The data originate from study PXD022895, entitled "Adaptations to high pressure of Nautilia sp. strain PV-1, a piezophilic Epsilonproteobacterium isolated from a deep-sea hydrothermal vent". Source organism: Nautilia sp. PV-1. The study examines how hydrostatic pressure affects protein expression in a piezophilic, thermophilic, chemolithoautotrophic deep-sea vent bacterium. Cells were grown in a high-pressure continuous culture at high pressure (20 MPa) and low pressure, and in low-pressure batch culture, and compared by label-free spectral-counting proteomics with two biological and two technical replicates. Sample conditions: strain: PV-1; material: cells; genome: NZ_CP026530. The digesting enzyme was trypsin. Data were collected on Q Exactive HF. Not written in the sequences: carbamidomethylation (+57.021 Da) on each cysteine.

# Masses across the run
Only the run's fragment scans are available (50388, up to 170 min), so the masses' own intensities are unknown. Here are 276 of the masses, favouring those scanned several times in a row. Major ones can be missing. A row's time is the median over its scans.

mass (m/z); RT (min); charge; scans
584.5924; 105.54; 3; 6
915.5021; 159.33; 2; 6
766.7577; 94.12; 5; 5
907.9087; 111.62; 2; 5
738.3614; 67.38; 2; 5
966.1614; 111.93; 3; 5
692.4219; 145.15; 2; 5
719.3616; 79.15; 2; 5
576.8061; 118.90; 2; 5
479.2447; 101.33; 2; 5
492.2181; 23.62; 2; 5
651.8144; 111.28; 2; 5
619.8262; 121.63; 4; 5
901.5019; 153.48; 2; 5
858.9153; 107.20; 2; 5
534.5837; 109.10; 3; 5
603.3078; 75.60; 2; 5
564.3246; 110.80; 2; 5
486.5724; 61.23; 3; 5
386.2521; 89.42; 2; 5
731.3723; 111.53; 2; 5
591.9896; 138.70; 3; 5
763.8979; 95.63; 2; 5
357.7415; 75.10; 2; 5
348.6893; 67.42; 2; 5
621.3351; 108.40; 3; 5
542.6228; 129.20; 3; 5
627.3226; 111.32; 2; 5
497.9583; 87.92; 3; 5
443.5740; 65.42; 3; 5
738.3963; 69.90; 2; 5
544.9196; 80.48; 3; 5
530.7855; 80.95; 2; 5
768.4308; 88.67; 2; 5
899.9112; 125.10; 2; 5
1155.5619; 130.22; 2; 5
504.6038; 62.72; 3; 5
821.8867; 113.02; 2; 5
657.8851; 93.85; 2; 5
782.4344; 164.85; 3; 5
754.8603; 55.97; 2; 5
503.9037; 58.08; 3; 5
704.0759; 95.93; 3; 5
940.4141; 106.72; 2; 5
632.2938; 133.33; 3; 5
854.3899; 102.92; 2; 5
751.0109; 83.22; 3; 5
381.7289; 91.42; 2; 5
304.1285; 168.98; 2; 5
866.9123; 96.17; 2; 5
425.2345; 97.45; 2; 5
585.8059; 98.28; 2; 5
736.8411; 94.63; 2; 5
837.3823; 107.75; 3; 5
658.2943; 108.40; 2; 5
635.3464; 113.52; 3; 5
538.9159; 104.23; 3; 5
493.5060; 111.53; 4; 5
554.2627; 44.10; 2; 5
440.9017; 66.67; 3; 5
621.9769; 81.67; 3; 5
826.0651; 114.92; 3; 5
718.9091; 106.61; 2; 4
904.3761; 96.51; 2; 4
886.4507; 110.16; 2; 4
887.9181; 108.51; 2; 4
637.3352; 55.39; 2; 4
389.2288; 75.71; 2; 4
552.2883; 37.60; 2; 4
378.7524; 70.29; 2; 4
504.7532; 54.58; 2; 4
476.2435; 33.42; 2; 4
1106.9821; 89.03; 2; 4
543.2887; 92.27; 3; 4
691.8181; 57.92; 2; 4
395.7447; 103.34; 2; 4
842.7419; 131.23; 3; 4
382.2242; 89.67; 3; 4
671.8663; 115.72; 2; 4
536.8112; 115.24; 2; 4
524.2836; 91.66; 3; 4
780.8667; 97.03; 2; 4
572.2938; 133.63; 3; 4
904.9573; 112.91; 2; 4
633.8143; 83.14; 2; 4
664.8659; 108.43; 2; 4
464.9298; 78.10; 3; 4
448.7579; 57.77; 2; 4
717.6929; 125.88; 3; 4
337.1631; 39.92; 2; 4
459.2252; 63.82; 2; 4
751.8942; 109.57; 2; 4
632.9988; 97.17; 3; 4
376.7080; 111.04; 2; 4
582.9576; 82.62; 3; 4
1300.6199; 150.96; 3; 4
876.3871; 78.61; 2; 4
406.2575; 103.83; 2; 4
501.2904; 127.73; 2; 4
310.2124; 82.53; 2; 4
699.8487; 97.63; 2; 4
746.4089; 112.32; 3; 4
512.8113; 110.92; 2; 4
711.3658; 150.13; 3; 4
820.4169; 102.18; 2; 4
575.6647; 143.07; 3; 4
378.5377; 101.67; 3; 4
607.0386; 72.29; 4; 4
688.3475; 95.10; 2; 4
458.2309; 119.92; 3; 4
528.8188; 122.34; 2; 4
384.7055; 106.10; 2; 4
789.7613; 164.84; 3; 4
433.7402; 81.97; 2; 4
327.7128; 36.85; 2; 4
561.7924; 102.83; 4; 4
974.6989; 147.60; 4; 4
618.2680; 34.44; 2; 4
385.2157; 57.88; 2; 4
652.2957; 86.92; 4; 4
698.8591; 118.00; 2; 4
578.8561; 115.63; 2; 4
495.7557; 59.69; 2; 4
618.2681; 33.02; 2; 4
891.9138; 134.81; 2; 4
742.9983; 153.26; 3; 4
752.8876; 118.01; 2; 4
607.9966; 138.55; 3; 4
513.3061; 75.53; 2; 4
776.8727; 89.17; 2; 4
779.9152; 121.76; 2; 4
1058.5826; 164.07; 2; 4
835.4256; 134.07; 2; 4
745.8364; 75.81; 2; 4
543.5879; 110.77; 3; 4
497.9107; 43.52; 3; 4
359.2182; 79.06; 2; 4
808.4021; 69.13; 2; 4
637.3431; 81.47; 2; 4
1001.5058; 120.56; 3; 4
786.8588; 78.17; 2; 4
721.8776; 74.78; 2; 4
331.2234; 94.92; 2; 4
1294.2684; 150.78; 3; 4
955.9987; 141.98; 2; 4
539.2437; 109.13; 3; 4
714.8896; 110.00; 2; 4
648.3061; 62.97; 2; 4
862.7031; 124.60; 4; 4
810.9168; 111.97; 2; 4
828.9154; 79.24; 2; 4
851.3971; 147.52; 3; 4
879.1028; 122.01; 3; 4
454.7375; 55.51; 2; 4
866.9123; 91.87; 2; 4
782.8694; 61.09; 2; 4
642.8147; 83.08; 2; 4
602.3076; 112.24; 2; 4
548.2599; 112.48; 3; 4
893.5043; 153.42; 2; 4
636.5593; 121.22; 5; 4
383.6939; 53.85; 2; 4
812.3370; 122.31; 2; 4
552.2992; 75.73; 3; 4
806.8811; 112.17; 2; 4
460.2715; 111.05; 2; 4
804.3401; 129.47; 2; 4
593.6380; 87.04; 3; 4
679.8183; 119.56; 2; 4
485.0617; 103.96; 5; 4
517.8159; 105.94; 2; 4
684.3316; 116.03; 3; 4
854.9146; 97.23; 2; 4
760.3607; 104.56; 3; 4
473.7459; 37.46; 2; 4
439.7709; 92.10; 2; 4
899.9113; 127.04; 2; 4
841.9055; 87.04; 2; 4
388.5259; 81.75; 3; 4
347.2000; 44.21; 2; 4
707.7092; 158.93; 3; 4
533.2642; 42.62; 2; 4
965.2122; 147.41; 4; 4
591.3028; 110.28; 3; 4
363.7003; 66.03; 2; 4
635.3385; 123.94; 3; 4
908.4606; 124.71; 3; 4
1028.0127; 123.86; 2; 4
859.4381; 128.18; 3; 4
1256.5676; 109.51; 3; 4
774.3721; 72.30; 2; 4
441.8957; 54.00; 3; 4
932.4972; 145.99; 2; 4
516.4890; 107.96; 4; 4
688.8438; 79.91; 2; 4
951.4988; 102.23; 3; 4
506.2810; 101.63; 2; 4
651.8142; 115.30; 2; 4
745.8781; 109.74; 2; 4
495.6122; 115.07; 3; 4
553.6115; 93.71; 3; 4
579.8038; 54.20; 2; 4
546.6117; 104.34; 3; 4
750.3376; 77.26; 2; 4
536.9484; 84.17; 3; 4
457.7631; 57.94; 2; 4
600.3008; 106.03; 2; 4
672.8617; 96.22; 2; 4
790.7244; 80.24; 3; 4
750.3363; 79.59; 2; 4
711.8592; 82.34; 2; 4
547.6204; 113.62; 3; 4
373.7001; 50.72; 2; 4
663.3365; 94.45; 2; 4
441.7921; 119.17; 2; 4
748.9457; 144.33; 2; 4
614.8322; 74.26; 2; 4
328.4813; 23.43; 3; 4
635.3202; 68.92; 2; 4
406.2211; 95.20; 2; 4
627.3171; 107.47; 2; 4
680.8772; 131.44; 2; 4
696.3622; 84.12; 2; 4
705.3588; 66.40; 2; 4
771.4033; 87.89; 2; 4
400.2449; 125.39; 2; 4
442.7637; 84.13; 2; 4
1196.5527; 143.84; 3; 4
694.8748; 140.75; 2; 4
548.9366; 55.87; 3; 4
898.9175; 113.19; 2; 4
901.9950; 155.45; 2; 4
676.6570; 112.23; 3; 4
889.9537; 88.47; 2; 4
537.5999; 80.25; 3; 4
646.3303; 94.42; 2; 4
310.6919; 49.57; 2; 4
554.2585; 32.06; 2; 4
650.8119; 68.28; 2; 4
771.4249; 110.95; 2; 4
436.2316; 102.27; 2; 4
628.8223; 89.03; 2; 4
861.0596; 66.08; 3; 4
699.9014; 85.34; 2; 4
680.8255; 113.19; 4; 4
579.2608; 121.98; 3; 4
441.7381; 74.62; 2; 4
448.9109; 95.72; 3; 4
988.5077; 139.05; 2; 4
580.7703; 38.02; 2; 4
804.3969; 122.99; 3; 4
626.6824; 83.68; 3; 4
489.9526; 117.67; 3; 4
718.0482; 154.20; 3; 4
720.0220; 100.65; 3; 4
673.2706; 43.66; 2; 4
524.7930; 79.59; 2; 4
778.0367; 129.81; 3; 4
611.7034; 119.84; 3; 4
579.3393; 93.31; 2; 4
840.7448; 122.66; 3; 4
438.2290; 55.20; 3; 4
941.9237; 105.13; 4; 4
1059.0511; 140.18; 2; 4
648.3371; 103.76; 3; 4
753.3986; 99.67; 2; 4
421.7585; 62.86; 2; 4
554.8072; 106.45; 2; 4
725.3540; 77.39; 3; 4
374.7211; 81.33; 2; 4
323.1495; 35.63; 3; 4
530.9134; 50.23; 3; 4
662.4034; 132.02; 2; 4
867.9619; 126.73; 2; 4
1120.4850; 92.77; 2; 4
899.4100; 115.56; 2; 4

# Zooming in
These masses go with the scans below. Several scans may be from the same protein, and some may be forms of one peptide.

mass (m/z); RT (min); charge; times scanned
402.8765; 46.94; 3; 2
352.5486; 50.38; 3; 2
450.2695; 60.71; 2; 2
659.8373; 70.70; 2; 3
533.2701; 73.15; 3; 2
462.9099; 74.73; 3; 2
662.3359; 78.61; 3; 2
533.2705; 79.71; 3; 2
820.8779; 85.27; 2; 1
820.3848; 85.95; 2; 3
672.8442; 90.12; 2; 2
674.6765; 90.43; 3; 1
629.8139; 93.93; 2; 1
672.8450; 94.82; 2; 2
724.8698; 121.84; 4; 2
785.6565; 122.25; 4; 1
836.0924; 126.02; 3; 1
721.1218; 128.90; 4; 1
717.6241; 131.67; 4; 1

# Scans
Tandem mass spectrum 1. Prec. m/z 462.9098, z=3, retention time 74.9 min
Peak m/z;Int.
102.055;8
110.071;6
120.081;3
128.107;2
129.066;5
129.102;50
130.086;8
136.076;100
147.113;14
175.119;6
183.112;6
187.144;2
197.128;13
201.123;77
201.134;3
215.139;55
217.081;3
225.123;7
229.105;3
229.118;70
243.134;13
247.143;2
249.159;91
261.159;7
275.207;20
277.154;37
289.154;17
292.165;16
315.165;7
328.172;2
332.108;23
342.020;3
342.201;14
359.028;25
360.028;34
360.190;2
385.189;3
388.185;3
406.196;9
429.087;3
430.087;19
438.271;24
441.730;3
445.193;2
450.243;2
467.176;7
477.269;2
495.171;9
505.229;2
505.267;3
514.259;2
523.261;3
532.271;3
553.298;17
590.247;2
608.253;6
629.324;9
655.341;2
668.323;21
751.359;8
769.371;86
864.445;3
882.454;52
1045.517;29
Putative peptide: not identified

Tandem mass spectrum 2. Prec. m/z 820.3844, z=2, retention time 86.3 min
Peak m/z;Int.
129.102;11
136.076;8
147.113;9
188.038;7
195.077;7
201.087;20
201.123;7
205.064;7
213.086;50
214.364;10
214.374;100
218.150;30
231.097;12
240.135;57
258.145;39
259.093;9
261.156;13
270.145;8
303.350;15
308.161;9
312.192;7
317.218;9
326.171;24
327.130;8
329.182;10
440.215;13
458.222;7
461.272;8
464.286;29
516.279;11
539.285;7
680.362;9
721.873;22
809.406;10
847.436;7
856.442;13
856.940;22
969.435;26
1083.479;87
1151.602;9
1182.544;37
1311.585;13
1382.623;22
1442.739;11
Putative peptide: GSIAEVNCETDFVAK (prob. 99%)
Peak labels:
y1-H2O: 129.10
y1: 147.11
internal AE: 201.09
y2-NH3: 201.12
internal ET-H2O: 213.09
y2: 218.15
internal ET: 231.10
b3-H2O: 240.14
b3: 258.15
y3: 317.22
b4: 329.18
b5-H2O: 440.22
b5: 458.22
y4: 464.29
b6-H2O: 539.29
y6: 680.36
y7: 809.41
y8: 969.44
y9: 1083.48
y10: 1182.54
y11: 1311.59
y12: 1382.62

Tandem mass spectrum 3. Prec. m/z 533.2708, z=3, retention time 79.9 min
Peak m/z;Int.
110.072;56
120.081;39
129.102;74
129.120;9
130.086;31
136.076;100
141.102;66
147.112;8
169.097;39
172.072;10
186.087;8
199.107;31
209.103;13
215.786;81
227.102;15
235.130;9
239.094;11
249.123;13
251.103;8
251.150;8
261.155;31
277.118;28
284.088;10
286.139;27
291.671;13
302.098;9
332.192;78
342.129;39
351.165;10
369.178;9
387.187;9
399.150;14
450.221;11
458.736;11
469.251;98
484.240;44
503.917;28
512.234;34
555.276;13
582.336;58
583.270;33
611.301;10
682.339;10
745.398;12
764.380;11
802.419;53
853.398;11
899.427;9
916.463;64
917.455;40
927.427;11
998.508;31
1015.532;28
Putative peptide: APEN[Deamidated]GIVNGYIHAGGK (prob. 95%)
Peak labels:
immonium H: 110.07
y1-H2O: 129.10
y1-NH3: 130.09
immonium Y: 136.08
a2: 141.10
y1: 147.11
b2: 169.10
internal NG: 172.07
internal AGG: 186.09
internal PE-CO: 199.11
internal HA: 209.10
internal PE: 227.10
y5²⁺: 235.13
internal IH: 251.15
y3: 261.16
internal EN[Deamidated]G-H2O: 284.09
internal N[Deamidated]GI: 286.14
y6²⁺: 291.67
internal EN[Deamidated]G: 302.10
y4: 332.19
internal PEN[Deamidated]: 342.13
internal PEN[Deamidated]G: 399.15
y9-NH3²⁺: 450.22
y9²⁺: 458.74
y5: 469.25
internal PEN[Deamidated]GI: 512.23
a6: 555.28
y6: 582.34
b6: 583.27
internal PEN[Deamidated]GIV: 611.30
b7: 682.34
y7: 745.40
y8: 802.42
b9: 853.40
y9: 916.46
y10-NH3: 998.51
y10: 1015.53

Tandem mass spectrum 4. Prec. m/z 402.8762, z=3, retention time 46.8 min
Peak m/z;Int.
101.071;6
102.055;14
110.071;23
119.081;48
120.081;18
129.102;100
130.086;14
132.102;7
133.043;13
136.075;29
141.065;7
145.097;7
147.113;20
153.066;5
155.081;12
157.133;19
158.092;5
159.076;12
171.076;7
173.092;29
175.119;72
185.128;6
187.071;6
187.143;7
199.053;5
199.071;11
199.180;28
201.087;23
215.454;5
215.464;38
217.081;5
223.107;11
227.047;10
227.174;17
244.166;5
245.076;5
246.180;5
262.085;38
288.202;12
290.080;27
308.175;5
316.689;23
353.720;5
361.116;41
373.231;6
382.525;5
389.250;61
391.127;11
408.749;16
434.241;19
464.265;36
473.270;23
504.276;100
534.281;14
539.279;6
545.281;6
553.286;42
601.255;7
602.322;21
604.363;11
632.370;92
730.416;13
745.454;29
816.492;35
Putative peptide: TCEAIKDTLR (prob. 99%)
Peak labels:
immonium E: 102.06
immonium C(cam): 133.04
internal AI-CO: 157.13
y1-NH3: 158.09
internal EA-CO: 173.09
y1: 175.12
internal AI: 185.13
internal DT-H2O: 199.07
internal EA: 201.09
internal DT: 217.08
b2: 262.09
y2: 288.20
internal CE: 290.08
y5-NH3²⁺: 308.18
y5²⁺: 316.69
internal CEA: 361.12
y6²⁺: 373.23
y3: 389.25
b3: 391.13
y7²⁺: 408.75
y8-H2O²⁺: 464.27
y8²⁺: 473.27
y4: 504.28
y9²⁺: 553.29
y5: 632.37
y6: 745.45
y7: 816.49

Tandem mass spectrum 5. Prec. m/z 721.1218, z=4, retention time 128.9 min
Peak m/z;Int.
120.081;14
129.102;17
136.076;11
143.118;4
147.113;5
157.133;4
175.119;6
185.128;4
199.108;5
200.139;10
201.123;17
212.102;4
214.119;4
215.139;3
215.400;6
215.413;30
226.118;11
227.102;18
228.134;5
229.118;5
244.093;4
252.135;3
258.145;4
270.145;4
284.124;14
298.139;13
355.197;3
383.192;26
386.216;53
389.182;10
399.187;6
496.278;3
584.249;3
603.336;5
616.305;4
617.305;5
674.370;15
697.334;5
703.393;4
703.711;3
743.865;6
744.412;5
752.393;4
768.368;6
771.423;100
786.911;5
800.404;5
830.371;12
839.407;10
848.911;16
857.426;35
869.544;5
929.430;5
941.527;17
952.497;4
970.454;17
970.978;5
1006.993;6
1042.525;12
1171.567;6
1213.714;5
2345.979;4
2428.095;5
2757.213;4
Putative peptide: DIAM[Oxidation]HIAAMKPQYLNPEAVPADVIEK via the M+1 peak (prob. 98%)
Peak labels:
y1-H2O: 129.10
immonium Y: 136.08
y1: 147.11
internal IA-CO: 157.13
internal IA: 185.13
internal PE-CO: 199.11
internal LN-CO: 200.14
a2: 201.12
internal NP: 212.10
internal PQ: 226.12
internal PE: 227.10
internal LN: 228.13
b2: 229.12
y2-H2O: 258.15
internal PAD: 284.12
internal PEA: 298.14
b4-CH4SO: 383.19
y7²⁺: 386.22
internal PQY: 389.18
internal PADVI: 496.28
b5: 584.25
y5: 603.34
internal PQYLN: 616.31
internal PQYLN M+1: 617.31
y6: 674.37
b6: 697.33
b13²⁺: 743.87
b7: 768.37
y7: 771.42
b14²⁺: 800.40
b8: 839.41
b15-NH3²⁺: 848.91
b15²⁺: 857.43
y9: 941.53
b9: 970.45

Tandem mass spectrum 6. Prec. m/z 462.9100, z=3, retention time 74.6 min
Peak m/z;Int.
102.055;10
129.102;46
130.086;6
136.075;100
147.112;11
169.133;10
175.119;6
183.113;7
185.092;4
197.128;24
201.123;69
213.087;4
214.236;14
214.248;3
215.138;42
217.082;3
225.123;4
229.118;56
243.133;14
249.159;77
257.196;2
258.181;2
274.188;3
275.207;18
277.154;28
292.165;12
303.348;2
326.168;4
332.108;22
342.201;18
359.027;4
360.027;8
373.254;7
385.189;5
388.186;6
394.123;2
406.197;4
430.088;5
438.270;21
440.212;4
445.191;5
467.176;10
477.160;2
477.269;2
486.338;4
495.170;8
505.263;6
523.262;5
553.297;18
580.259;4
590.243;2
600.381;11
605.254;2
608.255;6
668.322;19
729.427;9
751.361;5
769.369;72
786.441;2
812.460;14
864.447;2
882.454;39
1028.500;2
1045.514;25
Putative peptide: not identified

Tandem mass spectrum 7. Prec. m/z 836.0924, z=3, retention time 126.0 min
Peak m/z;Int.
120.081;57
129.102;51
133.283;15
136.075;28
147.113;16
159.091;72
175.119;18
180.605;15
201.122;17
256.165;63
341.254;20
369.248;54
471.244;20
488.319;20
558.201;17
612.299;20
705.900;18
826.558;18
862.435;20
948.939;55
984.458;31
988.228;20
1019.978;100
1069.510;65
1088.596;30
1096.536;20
Putative peptide: VGVLVAAACDSEKTCEAIKDTLR (prob. 90%)
Peak labels:
a2: 129.10
y1: 175.12
b3: 256.17
a4: 341.25
b4: 369.25
y16²⁺: 948.94
y17²⁺: 984.46
y18²⁺: 1019.98
y19²⁺: 1069.51

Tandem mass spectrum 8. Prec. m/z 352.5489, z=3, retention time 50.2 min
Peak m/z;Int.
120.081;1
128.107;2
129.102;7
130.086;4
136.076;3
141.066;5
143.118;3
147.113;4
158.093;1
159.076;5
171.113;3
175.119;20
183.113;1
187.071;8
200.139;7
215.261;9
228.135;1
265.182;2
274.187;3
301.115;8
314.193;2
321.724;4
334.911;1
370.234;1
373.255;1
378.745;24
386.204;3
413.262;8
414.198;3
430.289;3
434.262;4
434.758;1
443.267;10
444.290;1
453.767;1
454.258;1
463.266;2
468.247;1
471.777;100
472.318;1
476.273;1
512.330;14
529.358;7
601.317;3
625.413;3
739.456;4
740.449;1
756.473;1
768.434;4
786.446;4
Putative peptide: IGENIVVRR (prob. 99%)
Peak labels:
a2: 143.12
y1-NH3: 158.09
internal GE-CO: 159.08
b2: 171.11
y1: 175.12
internal GE: 187.07
internal NI-CO: 200.14
internal NI: 228.14
y4²⁺: 265.18
internal GEN: 301.12
y2-NH3: 314.19
y5²⁺: 321.72
y6-NH3²⁺: 370.23
y6²⁺: 378.75
a4: 386.20
y3-NH3: 413.26
b4: 414.20
y3: 430.29
y7-H2O²⁺: 434.26
y7-NH3²⁺: 434.76
y7²⁺: 443.27
y8-NH3²⁺: 463.27
y8²⁺: 471.78
y4-NH3: 512.33
y4: 529.36
y5-NH3: 625.41
y6-NH3: 739.46

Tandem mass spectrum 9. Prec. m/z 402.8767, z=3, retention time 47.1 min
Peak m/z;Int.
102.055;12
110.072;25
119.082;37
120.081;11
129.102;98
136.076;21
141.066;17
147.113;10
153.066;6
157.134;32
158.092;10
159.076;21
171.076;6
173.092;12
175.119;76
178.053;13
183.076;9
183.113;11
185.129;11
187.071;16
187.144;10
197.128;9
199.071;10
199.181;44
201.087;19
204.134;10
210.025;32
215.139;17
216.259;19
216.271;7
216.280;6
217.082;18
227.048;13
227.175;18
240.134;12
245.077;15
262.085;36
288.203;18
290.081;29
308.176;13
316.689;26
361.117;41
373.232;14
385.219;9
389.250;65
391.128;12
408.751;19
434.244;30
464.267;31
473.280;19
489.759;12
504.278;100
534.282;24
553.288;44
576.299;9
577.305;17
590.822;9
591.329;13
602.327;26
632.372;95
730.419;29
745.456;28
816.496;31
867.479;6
Same precursor as scan 4 and at about the same time. Recurring here: scan 4's y4, y5, y5²⁺, y6, y6²⁺, y7, y7²⁺ and y9²⁺.
Putative peptide: TCEAIKDTLR (prob. 99%)
Peak labels:
immonium E: 102.06
internal AI-CO: 157.13
y1-NH3: 158.09
internal EA-CO: 173.09
y1: 175.12
internal EA-H2O: 183.08
internal AI: 185.13
internal TL-CO: 187.14
internal TL-H2O: 197.13
internal DT-H2O: 199.07
internal EA: 201.09
internal TL: 215.14
internal DT: 217.08
b2: 262.09
y2: 288.20
internal CE: 290.08
y5-NH3²⁺: 308.18
y5²⁺: 316.69
internal CEA: 361.12
y6²⁺: 373.23
y3: 389.25
b3: 391.13
y7²⁺: 408.75
y8-H2O²⁺: 464.27
y4: 504.28
y9²⁺: 553.29
y5: 632.37
y6: 745.46
y7: 816.50

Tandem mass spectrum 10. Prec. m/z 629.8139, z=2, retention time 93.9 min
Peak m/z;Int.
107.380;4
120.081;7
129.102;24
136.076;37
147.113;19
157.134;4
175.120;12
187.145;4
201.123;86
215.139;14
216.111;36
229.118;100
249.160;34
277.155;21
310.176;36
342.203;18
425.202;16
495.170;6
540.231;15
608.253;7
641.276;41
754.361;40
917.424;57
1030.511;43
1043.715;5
Putative peptide: unidentified

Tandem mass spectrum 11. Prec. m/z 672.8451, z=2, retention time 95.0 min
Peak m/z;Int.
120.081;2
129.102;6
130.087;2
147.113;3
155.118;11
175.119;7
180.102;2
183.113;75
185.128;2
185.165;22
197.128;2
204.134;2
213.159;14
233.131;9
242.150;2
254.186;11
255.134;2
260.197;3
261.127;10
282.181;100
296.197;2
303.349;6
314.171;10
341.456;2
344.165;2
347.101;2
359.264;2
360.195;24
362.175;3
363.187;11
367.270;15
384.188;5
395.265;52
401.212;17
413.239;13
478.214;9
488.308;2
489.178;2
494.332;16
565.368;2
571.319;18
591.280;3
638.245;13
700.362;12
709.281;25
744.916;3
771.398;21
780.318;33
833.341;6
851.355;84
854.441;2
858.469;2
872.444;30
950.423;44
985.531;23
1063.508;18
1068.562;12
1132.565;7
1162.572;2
Putative peptide: [Delta:H(2)C(2)]-VGVLVAAACDSEK (prob. 90%)
Peak labels:
y1-H2O: 129.10
y1-NH3: 130.09
y1: 147.11
a2: 155.12
b2: 183.11
internal VL-CO: 185.17
internal VL: 213.16
internal VAA: 242.15
a3: 254.19
b3: 282.18
internal ACD: 347.10
y3: 363.19
a4: 367.27
b4: 395.27
y4: 478.21
b5: 494.33
b6: 565.37
y5: 638.25
y6: 709.28
y7: 780.32
y8-H2O: 833.34
y8: 851.36
y9: 950.42
y10: 1063.51
y11: 1162.57

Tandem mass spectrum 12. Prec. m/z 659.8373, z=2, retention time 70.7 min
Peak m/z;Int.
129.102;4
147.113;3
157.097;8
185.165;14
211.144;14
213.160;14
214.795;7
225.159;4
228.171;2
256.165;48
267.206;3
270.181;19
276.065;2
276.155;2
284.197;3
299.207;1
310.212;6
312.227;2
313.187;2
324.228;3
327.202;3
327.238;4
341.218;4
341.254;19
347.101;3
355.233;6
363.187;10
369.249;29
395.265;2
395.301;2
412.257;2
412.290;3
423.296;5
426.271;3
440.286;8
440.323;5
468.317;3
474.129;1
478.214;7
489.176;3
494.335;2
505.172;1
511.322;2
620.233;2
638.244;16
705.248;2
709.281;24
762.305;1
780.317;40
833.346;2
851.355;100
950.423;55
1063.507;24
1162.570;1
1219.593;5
Relative to scan 11, the neutral mass is about 26.02 Da lighter. Shared peaks include that scan's y4, y5, y6, y7, y8, y9, y10 and y11. Shifted by that mass: that scan's b2 to 157.10, b3 to 256.17, b4 to 369.25, b5 to 468.32.
Putative peptide: VGVLVAAACDSEK (prob. 99%)
Peak labels:
a2: 129.10
y1: 147.11
b2: 157.10
internal VL-CO: 185.17
internal VL: 213.16
a3: 228.17
b3: 256.17
internal GVL: 270.18
internal CD: 276.07
y2: 276.16
internal LVA: 284.20
internal VLV: 312.23
internal VAAA: 313.19
a4: 341.25
internal ACD: 347.10
internal LVAA: 355.23
y3: 363.19
b4: 369.25
a5: 440.32
b5: 468.32
y4: 478.21
y5-H2O: 620.23
y5: 638.24
y6: 709.28
y7-H2O: 762.31
y7: 780.32
y8-H2O: 833.35
y8: 851.36
y9: 950.42
y10: 1063.51
y11: 1162.57
y12: 1219.59

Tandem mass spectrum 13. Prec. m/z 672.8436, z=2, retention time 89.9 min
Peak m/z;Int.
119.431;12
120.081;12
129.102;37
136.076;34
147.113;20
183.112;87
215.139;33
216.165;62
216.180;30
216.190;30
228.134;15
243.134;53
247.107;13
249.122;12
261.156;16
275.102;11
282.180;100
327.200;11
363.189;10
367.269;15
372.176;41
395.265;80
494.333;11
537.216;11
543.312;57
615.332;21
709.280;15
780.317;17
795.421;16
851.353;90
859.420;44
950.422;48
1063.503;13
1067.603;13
The same precursor as scan 11, but 5 min earlier. Shared peaks include scan 11's b5, y1, y3, y6, y7, y8, y9 and y10.
Putative peptide: [Delta:H(2)C(2)]-VGVLVAAACDSEK (prob. 85%) / another sequence or form (prob. 15%)
Peak labels:
y1-H2O: 129.10
y1: 147.11
b2: 183.11
b3: 282.18
y3: 363.19
a4: 367.27
b4: 395.27
b5: 494.33
y6: 709.28
y7: 780.32
y8: 851.35
y9: 950.42
y10: 1063.50

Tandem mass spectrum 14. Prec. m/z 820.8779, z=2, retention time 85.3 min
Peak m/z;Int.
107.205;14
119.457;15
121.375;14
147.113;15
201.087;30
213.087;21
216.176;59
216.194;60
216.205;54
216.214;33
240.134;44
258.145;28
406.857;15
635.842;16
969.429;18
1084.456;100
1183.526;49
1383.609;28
Compared with scan 2, the neutral mass is about 0.99 Da heavier. Recurring here: that scan's b3, y1 and y8. Moved by the same mass: scan 2's y9 to 1084.46, y10 to 1183.53, y12 to 1383.61.
Putative peptide: GSIAEVN[Deamidated]CETDFVAK (prob. 90%)
Peak labels:
y1: 147.11
internal AE: 201.09
b3-H2O: 240.13
b3: 258.15
y8: 969.43
y9: 1084.46
y10: 1183.53
y12: 1383.61

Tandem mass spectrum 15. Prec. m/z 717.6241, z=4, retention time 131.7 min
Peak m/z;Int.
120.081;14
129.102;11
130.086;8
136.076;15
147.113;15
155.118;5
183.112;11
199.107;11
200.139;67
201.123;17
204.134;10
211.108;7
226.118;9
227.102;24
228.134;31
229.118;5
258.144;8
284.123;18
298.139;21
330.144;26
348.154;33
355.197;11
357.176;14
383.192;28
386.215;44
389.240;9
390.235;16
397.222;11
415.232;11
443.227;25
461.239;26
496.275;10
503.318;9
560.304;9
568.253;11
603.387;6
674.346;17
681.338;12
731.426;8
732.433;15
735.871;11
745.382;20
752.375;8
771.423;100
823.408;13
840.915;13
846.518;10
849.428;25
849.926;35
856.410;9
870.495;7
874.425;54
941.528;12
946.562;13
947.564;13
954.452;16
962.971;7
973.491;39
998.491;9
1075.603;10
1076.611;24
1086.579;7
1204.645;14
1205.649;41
Putative peptide: DIAMHIAAMKPQYLNPEAVPADVIEK via the M+3 peak (prob. 90%) / DIAMHIAAMKPQYLN[Deamidated]PEAVPADVIEK via the M+2 peak (prob. 5%)
Deamidation and a 13C precursor both add about 1 Da.
Peak labels under the best match:
y1-H2O: 129.10
y1-NH3: 130.09
immonium Y: 136.08
y1: 147.11
a2: 201.12
b2-H2O: 211.11
b2: 229.12
y2-H2O: 258.14
internal PAD: 284.12
internal PEA: 298.14
internal VPAD: 383.19
y7²⁺: 386.22
y3: 389.24
internal PADVI: 496.28
b5: 568.25
b6: 681.34
b13²⁺: 735.87
b7: 752.38
y7: 771.42
b8: 823.41
b15-NH3²⁺: 840.92
b15²⁺: 849.43
b15²⁺ M+1: 849.93
y8: 870.50
y9: 941.53
b9: 954.45

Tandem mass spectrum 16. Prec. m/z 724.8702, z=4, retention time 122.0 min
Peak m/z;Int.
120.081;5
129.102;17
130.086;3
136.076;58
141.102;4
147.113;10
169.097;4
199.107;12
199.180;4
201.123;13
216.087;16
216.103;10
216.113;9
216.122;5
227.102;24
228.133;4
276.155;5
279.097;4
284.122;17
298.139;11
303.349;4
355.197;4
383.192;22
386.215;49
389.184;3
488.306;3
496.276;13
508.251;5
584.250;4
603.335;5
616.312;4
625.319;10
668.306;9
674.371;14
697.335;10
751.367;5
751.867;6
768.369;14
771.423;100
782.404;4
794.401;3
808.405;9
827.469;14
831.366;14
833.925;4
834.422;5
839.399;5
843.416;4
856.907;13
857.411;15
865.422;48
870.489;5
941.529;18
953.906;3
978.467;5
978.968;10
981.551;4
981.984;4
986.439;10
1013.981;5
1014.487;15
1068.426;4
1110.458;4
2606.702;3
Putative peptide: DIAM[Oxidation]HIAAM[Oxidation]KPQYLNPEAVPADVIEK (prob. 99%)
Peak labels:
y1-H2O: 129.10
y1-NH3: 130.09
immonium Y: 136.08
internal PA-CO: 141.10
y1: 147.11
internal PA: 169.10
internal PE-CO: 199.11
a2: 201.12
internal PE: 227.10
internal LN: 228.13
y2: 276.16
internal PAD: 284.12
internal PEA: 298.14
b4-CH4SO: 383.19
y7²⁺: 386.22
internal PQY: 389.18
y4: 488.31
internal PADVI: 496.28
b5: 584.25
y5: 603.34
internal PQYLN: 616.31
internal PADVIE: 625.32
y6: 674.37
b6: 697.34
b13²⁺: 751.87
b7: 768.37
y7: 771.42
b14²⁺: 808.41
y15-H2O²⁺: 834.42
b8: 839.40
b15-NH3²⁺: 856.91
b15-NH3²⁺ M+1: 857.41
b15²⁺: 865.42
y8: 870.49
y9: 941.53
b17²⁺: 978.47
b17²⁺ M+1: 978.97
b9: 986.44
b18²⁺: 1013.98

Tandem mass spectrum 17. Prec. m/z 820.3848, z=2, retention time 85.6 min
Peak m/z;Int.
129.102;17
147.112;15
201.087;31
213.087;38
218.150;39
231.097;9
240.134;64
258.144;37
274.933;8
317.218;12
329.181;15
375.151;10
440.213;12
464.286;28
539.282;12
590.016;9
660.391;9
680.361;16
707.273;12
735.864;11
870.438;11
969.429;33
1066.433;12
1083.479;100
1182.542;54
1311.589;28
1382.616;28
Same precursor as scan 2. The peaks in common include scan 2's y3, y4, y6, y8, y9, y10, y11 and y12.
Putative peptide: GSIAEVNCETDFVAK (prob. 99%)
Peak labels:
y1-H2O: 129.10
y1: 147.11
internal AE: 201.09
internal ET-H2O: 213.09
y2: 218.15
internal ET: 231.10
b3-H2O: 240.13
b3: 258.14
y3: 317.22
b4: 329.18
b5-H2O: 440.21
y4: 464.29
b6-H2O: 539.28
y6: 680.36
y8: 969.43
y9: 1083.48
y10: 1182.54
y11: 1311.59
y12: 1382.62

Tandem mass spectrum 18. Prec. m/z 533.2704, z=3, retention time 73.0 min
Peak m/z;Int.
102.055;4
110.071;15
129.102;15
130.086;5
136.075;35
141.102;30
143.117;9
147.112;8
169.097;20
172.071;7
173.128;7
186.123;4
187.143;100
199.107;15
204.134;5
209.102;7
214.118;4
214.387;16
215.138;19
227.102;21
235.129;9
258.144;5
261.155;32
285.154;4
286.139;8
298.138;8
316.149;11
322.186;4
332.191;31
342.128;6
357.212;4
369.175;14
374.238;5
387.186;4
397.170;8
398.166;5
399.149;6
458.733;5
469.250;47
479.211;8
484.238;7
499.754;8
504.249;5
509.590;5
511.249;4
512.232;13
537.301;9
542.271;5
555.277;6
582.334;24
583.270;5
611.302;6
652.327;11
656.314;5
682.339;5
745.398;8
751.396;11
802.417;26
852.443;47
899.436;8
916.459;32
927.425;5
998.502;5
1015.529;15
The same precursor as scan 3, but 7 min earlier. The peaks in common include that scan's y5, y5²⁺, y6, y7, y8, y9, y9²⁺ and y10.
Putative peptide: APEN[Deamidated]GIVNGYIHAGGK (prob. 95%)
Peak labels:
immonium E: 102.06
immonium H: 110.07
y1-H2O: 129.10
y1-NH3: 130.09
immonium Y: 136.08
a2: 141.10
y1: 147.11
b2: 169.10
internal NG: 172.07
y2-H2O: 186.12
internal PE-CO: 199.11
y2: 204.13
internal HA: 209.10
internal VN: 214.12
internal PE: 227.10
y5²⁺: 235.13
y3: 261.16
internal N[Deamidated]GI: 286.14
b3: 298.14
internal IHA: 322.19
y4: 332.19
internal PEN[Deamidated]: 342.13
internal PEN[Deamidated]G: 399.15
y9²⁺: 458.73
y5: 469.25
y10-NH3²⁺: 499.75
y15³⁺: 509.59
internal PEN[Deamidated]GI: 512.23
a6: 555.28
y6: 582.33
b6: 583.27
internal PEN[Deamidated]GIV: 611.30
b7: 682.34
y7: 745.40
y8: 802.42
y9-NH3: 899.44
y9: 916.46
y10-NH3: 998.50
y10: 1015.53

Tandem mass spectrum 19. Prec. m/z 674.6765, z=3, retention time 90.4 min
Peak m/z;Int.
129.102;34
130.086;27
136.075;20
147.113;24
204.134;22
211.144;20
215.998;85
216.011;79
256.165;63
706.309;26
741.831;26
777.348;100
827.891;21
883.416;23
Putative peptide: VGVLVAAACDSEKTCEAIK via the M+1 peak (prob. 90%)
Peak labels:
a2: 129.10
y1-NH3: 130.09
y1: 147.11
b3: 256.17
y12²⁺: 706.31
y13²⁺: 741.83
y14²⁺: 777.35
y16²⁺: 883.42

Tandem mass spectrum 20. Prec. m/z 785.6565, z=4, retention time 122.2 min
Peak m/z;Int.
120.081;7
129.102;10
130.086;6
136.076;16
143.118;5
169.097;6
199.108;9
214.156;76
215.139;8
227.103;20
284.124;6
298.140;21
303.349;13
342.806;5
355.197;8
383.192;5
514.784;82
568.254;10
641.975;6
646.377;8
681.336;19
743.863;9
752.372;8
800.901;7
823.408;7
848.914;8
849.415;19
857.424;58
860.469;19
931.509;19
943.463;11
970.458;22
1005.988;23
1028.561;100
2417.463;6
Putative peptide: DIAMHIAAM[Oxidation]KPQYLNPEAVPADVIEKEK via the M+2 peak (prob. 90%)
Peak labels:
y1-H2O: 129.10
y1-NH3: 130.09
immonium Y: 136.08
internal PA: 169.10
internal PE-CO: 199.11
internal PE: 227.10
internal PAD: 284.12
internal PEA: 298.14
internal VPAD: 383.19
y9²⁺: 514.78
b5: 568.25
y5: 646.38
b6: 681.34
b13²⁺: 743.86
b7: 752.37
b8: 823.41
b15-NH3²⁺: 848.91
b15-NH3²⁺ M+1: 849.42
b15²⁺: 857.42
y7: 860.47
y8: 931.51
b18²⁺: 1005.99
y9: 1028.56

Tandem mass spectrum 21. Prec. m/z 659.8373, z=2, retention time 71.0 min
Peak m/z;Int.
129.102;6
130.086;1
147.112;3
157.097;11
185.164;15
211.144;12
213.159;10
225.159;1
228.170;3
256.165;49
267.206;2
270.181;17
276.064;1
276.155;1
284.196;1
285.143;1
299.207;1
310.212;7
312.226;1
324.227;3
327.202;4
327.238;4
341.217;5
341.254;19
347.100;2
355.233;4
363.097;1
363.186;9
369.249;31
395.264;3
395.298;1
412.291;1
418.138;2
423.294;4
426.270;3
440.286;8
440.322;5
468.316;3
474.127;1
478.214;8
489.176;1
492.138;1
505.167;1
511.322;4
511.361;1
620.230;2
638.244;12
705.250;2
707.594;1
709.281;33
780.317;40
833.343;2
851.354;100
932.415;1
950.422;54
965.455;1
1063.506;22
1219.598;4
Same precursor as scan 12 and at about the same time. Recurring here: that scan's y4, y5, y6, y7, y8, y9, y10 and y12.
Putative peptide: VGVLVAAACDSEK (prob. 99%)
Peak labels:
a2: 129.10
y1-NH3: 130.09
y1: 147.11
b2: 157.10
internal VL-CO: 185.16
internal VL: 213.16
a3: 228.17
b3: 256.17
internal GVL: 270.18
internal CD: 276.06
y2: 276.16
internal LVA: 284.20
internal VLV: 312.23
a4: 341.25
internal ACD: 347.10
internal LVAA: 355.23
internal CDS: 363.10
y3: 363.19
b4: 369.25
internal AACD: 418.14
a5: 440.32
b5: 468.32
y4: 478.21
internal CDSE: 492.14
y5-H2O: 620.23
y5: 638.24
y6: 709.28
y7: 780.32
y8-H2O: 833.34
y8: 851.35
y9-H2O: 932.42
y9: 950.42
y10: 1063.51
y12: 1219.60

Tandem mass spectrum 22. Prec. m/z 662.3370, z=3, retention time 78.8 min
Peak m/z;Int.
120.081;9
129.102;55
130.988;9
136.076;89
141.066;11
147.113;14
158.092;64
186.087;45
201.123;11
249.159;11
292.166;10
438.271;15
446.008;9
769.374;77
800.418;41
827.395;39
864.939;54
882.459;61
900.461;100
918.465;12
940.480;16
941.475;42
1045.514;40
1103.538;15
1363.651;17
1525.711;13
Putative peptide: unidentified

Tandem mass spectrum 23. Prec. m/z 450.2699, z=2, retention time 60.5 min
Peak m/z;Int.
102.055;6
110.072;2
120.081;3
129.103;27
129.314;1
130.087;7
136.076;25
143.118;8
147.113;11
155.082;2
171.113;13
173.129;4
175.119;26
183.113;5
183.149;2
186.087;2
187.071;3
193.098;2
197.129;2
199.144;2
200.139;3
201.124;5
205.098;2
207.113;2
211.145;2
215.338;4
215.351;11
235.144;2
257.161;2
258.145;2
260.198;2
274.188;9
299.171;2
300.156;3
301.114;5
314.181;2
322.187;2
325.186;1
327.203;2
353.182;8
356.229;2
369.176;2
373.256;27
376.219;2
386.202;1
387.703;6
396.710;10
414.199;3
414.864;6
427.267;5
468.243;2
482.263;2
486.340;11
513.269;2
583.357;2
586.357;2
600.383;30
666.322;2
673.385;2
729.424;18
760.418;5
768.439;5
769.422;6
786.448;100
Relative to scan 8, this peptide measures about 156.10 Da lighter. The peaks in common include scan 8's b2, b4 and y1. Moved by the same mass: that scan's y3 to 274.19 (y2 here), y4 to 373.26 (y3 here).
Putative peptide: IGENIVVR (prob. 99%)
Peak labels:
immonium E: 102.06
a2: 143.12
b2: 171.11
y1: 175.12
internal GE: 187.07
internal VV: 199.14
y2-NH3: 257.16
y2: 274.19
b3: 300.16
internal GEN: 301.11
internal NIV: 327.20
y3-NH3: 356.23
y3: 373.26
a4: 386.20
b4: 414.20
y4: 486.34
y5-NH3: 583.36
y5: 600.38
y6: 729.42
y7-H2O: 768.44
y7-NH3: 769.42
y7: 786.45

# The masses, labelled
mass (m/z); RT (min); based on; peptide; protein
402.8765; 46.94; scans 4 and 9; TCEAIKDTLR; tsf
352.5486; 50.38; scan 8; IGENIVVRR; tsf
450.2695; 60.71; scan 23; IGENIVVR; tsf
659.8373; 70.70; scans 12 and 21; VGVLVAAACDSEK; tsf
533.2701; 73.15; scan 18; APEN[Deamidated]GIVNGYIHAGGK; tsf
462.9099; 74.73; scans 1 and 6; not assigned; -
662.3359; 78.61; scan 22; not assigned; -
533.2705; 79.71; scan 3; APEN[Deamidated]GIVNGYIHAGGK; tsf
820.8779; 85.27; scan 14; GSIAEVN[Deamidated]CETDFVAK; tsf
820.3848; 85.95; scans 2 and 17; GSIAEVNCETDFVAK; tsf
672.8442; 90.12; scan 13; [Delta:H(2)C(2)]-VGVLVAAACDSEK; tsf
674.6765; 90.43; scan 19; VGVLVAAACDSEKTCEAIK via the M+1 peak; tsf
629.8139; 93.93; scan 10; not assigned; -
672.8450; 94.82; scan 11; [Delta:H(2)C(2)]-VGVLVAAACDSEK; tsf
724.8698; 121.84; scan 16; DIAM[Oxidation]HIAAM[Oxidation]KPQYLNPEAVPADVIEK; tsf
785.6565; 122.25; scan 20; DIAMHIAAM[Oxidation]KPQYLNPEAVPADVIEKEK via the M+2 peak; tsf
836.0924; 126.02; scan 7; VGVLVAAACDSEKTCEAIKDTLR; tsf
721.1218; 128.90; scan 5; DIAM[Oxidation]HIAAMKPQYLNPEAVPADVIEK via the M+1 peak; tsf
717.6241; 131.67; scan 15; DIAMHIAAMKPQYLNPEAVPADVIEK via the M+3 peak; tsf

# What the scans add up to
- Scans 2, 3, 4, 5, 7, 8, 9, 11, 12, 13, 14, 15, 16, 17, 18, 19, 20, 21 and 23: 10 peptides of Elongation factor Ts (tsf, B9L8B2, Nautilia profundicola). These scans cover residues 73-87, 134-142 and 148-214 of its 307 residues.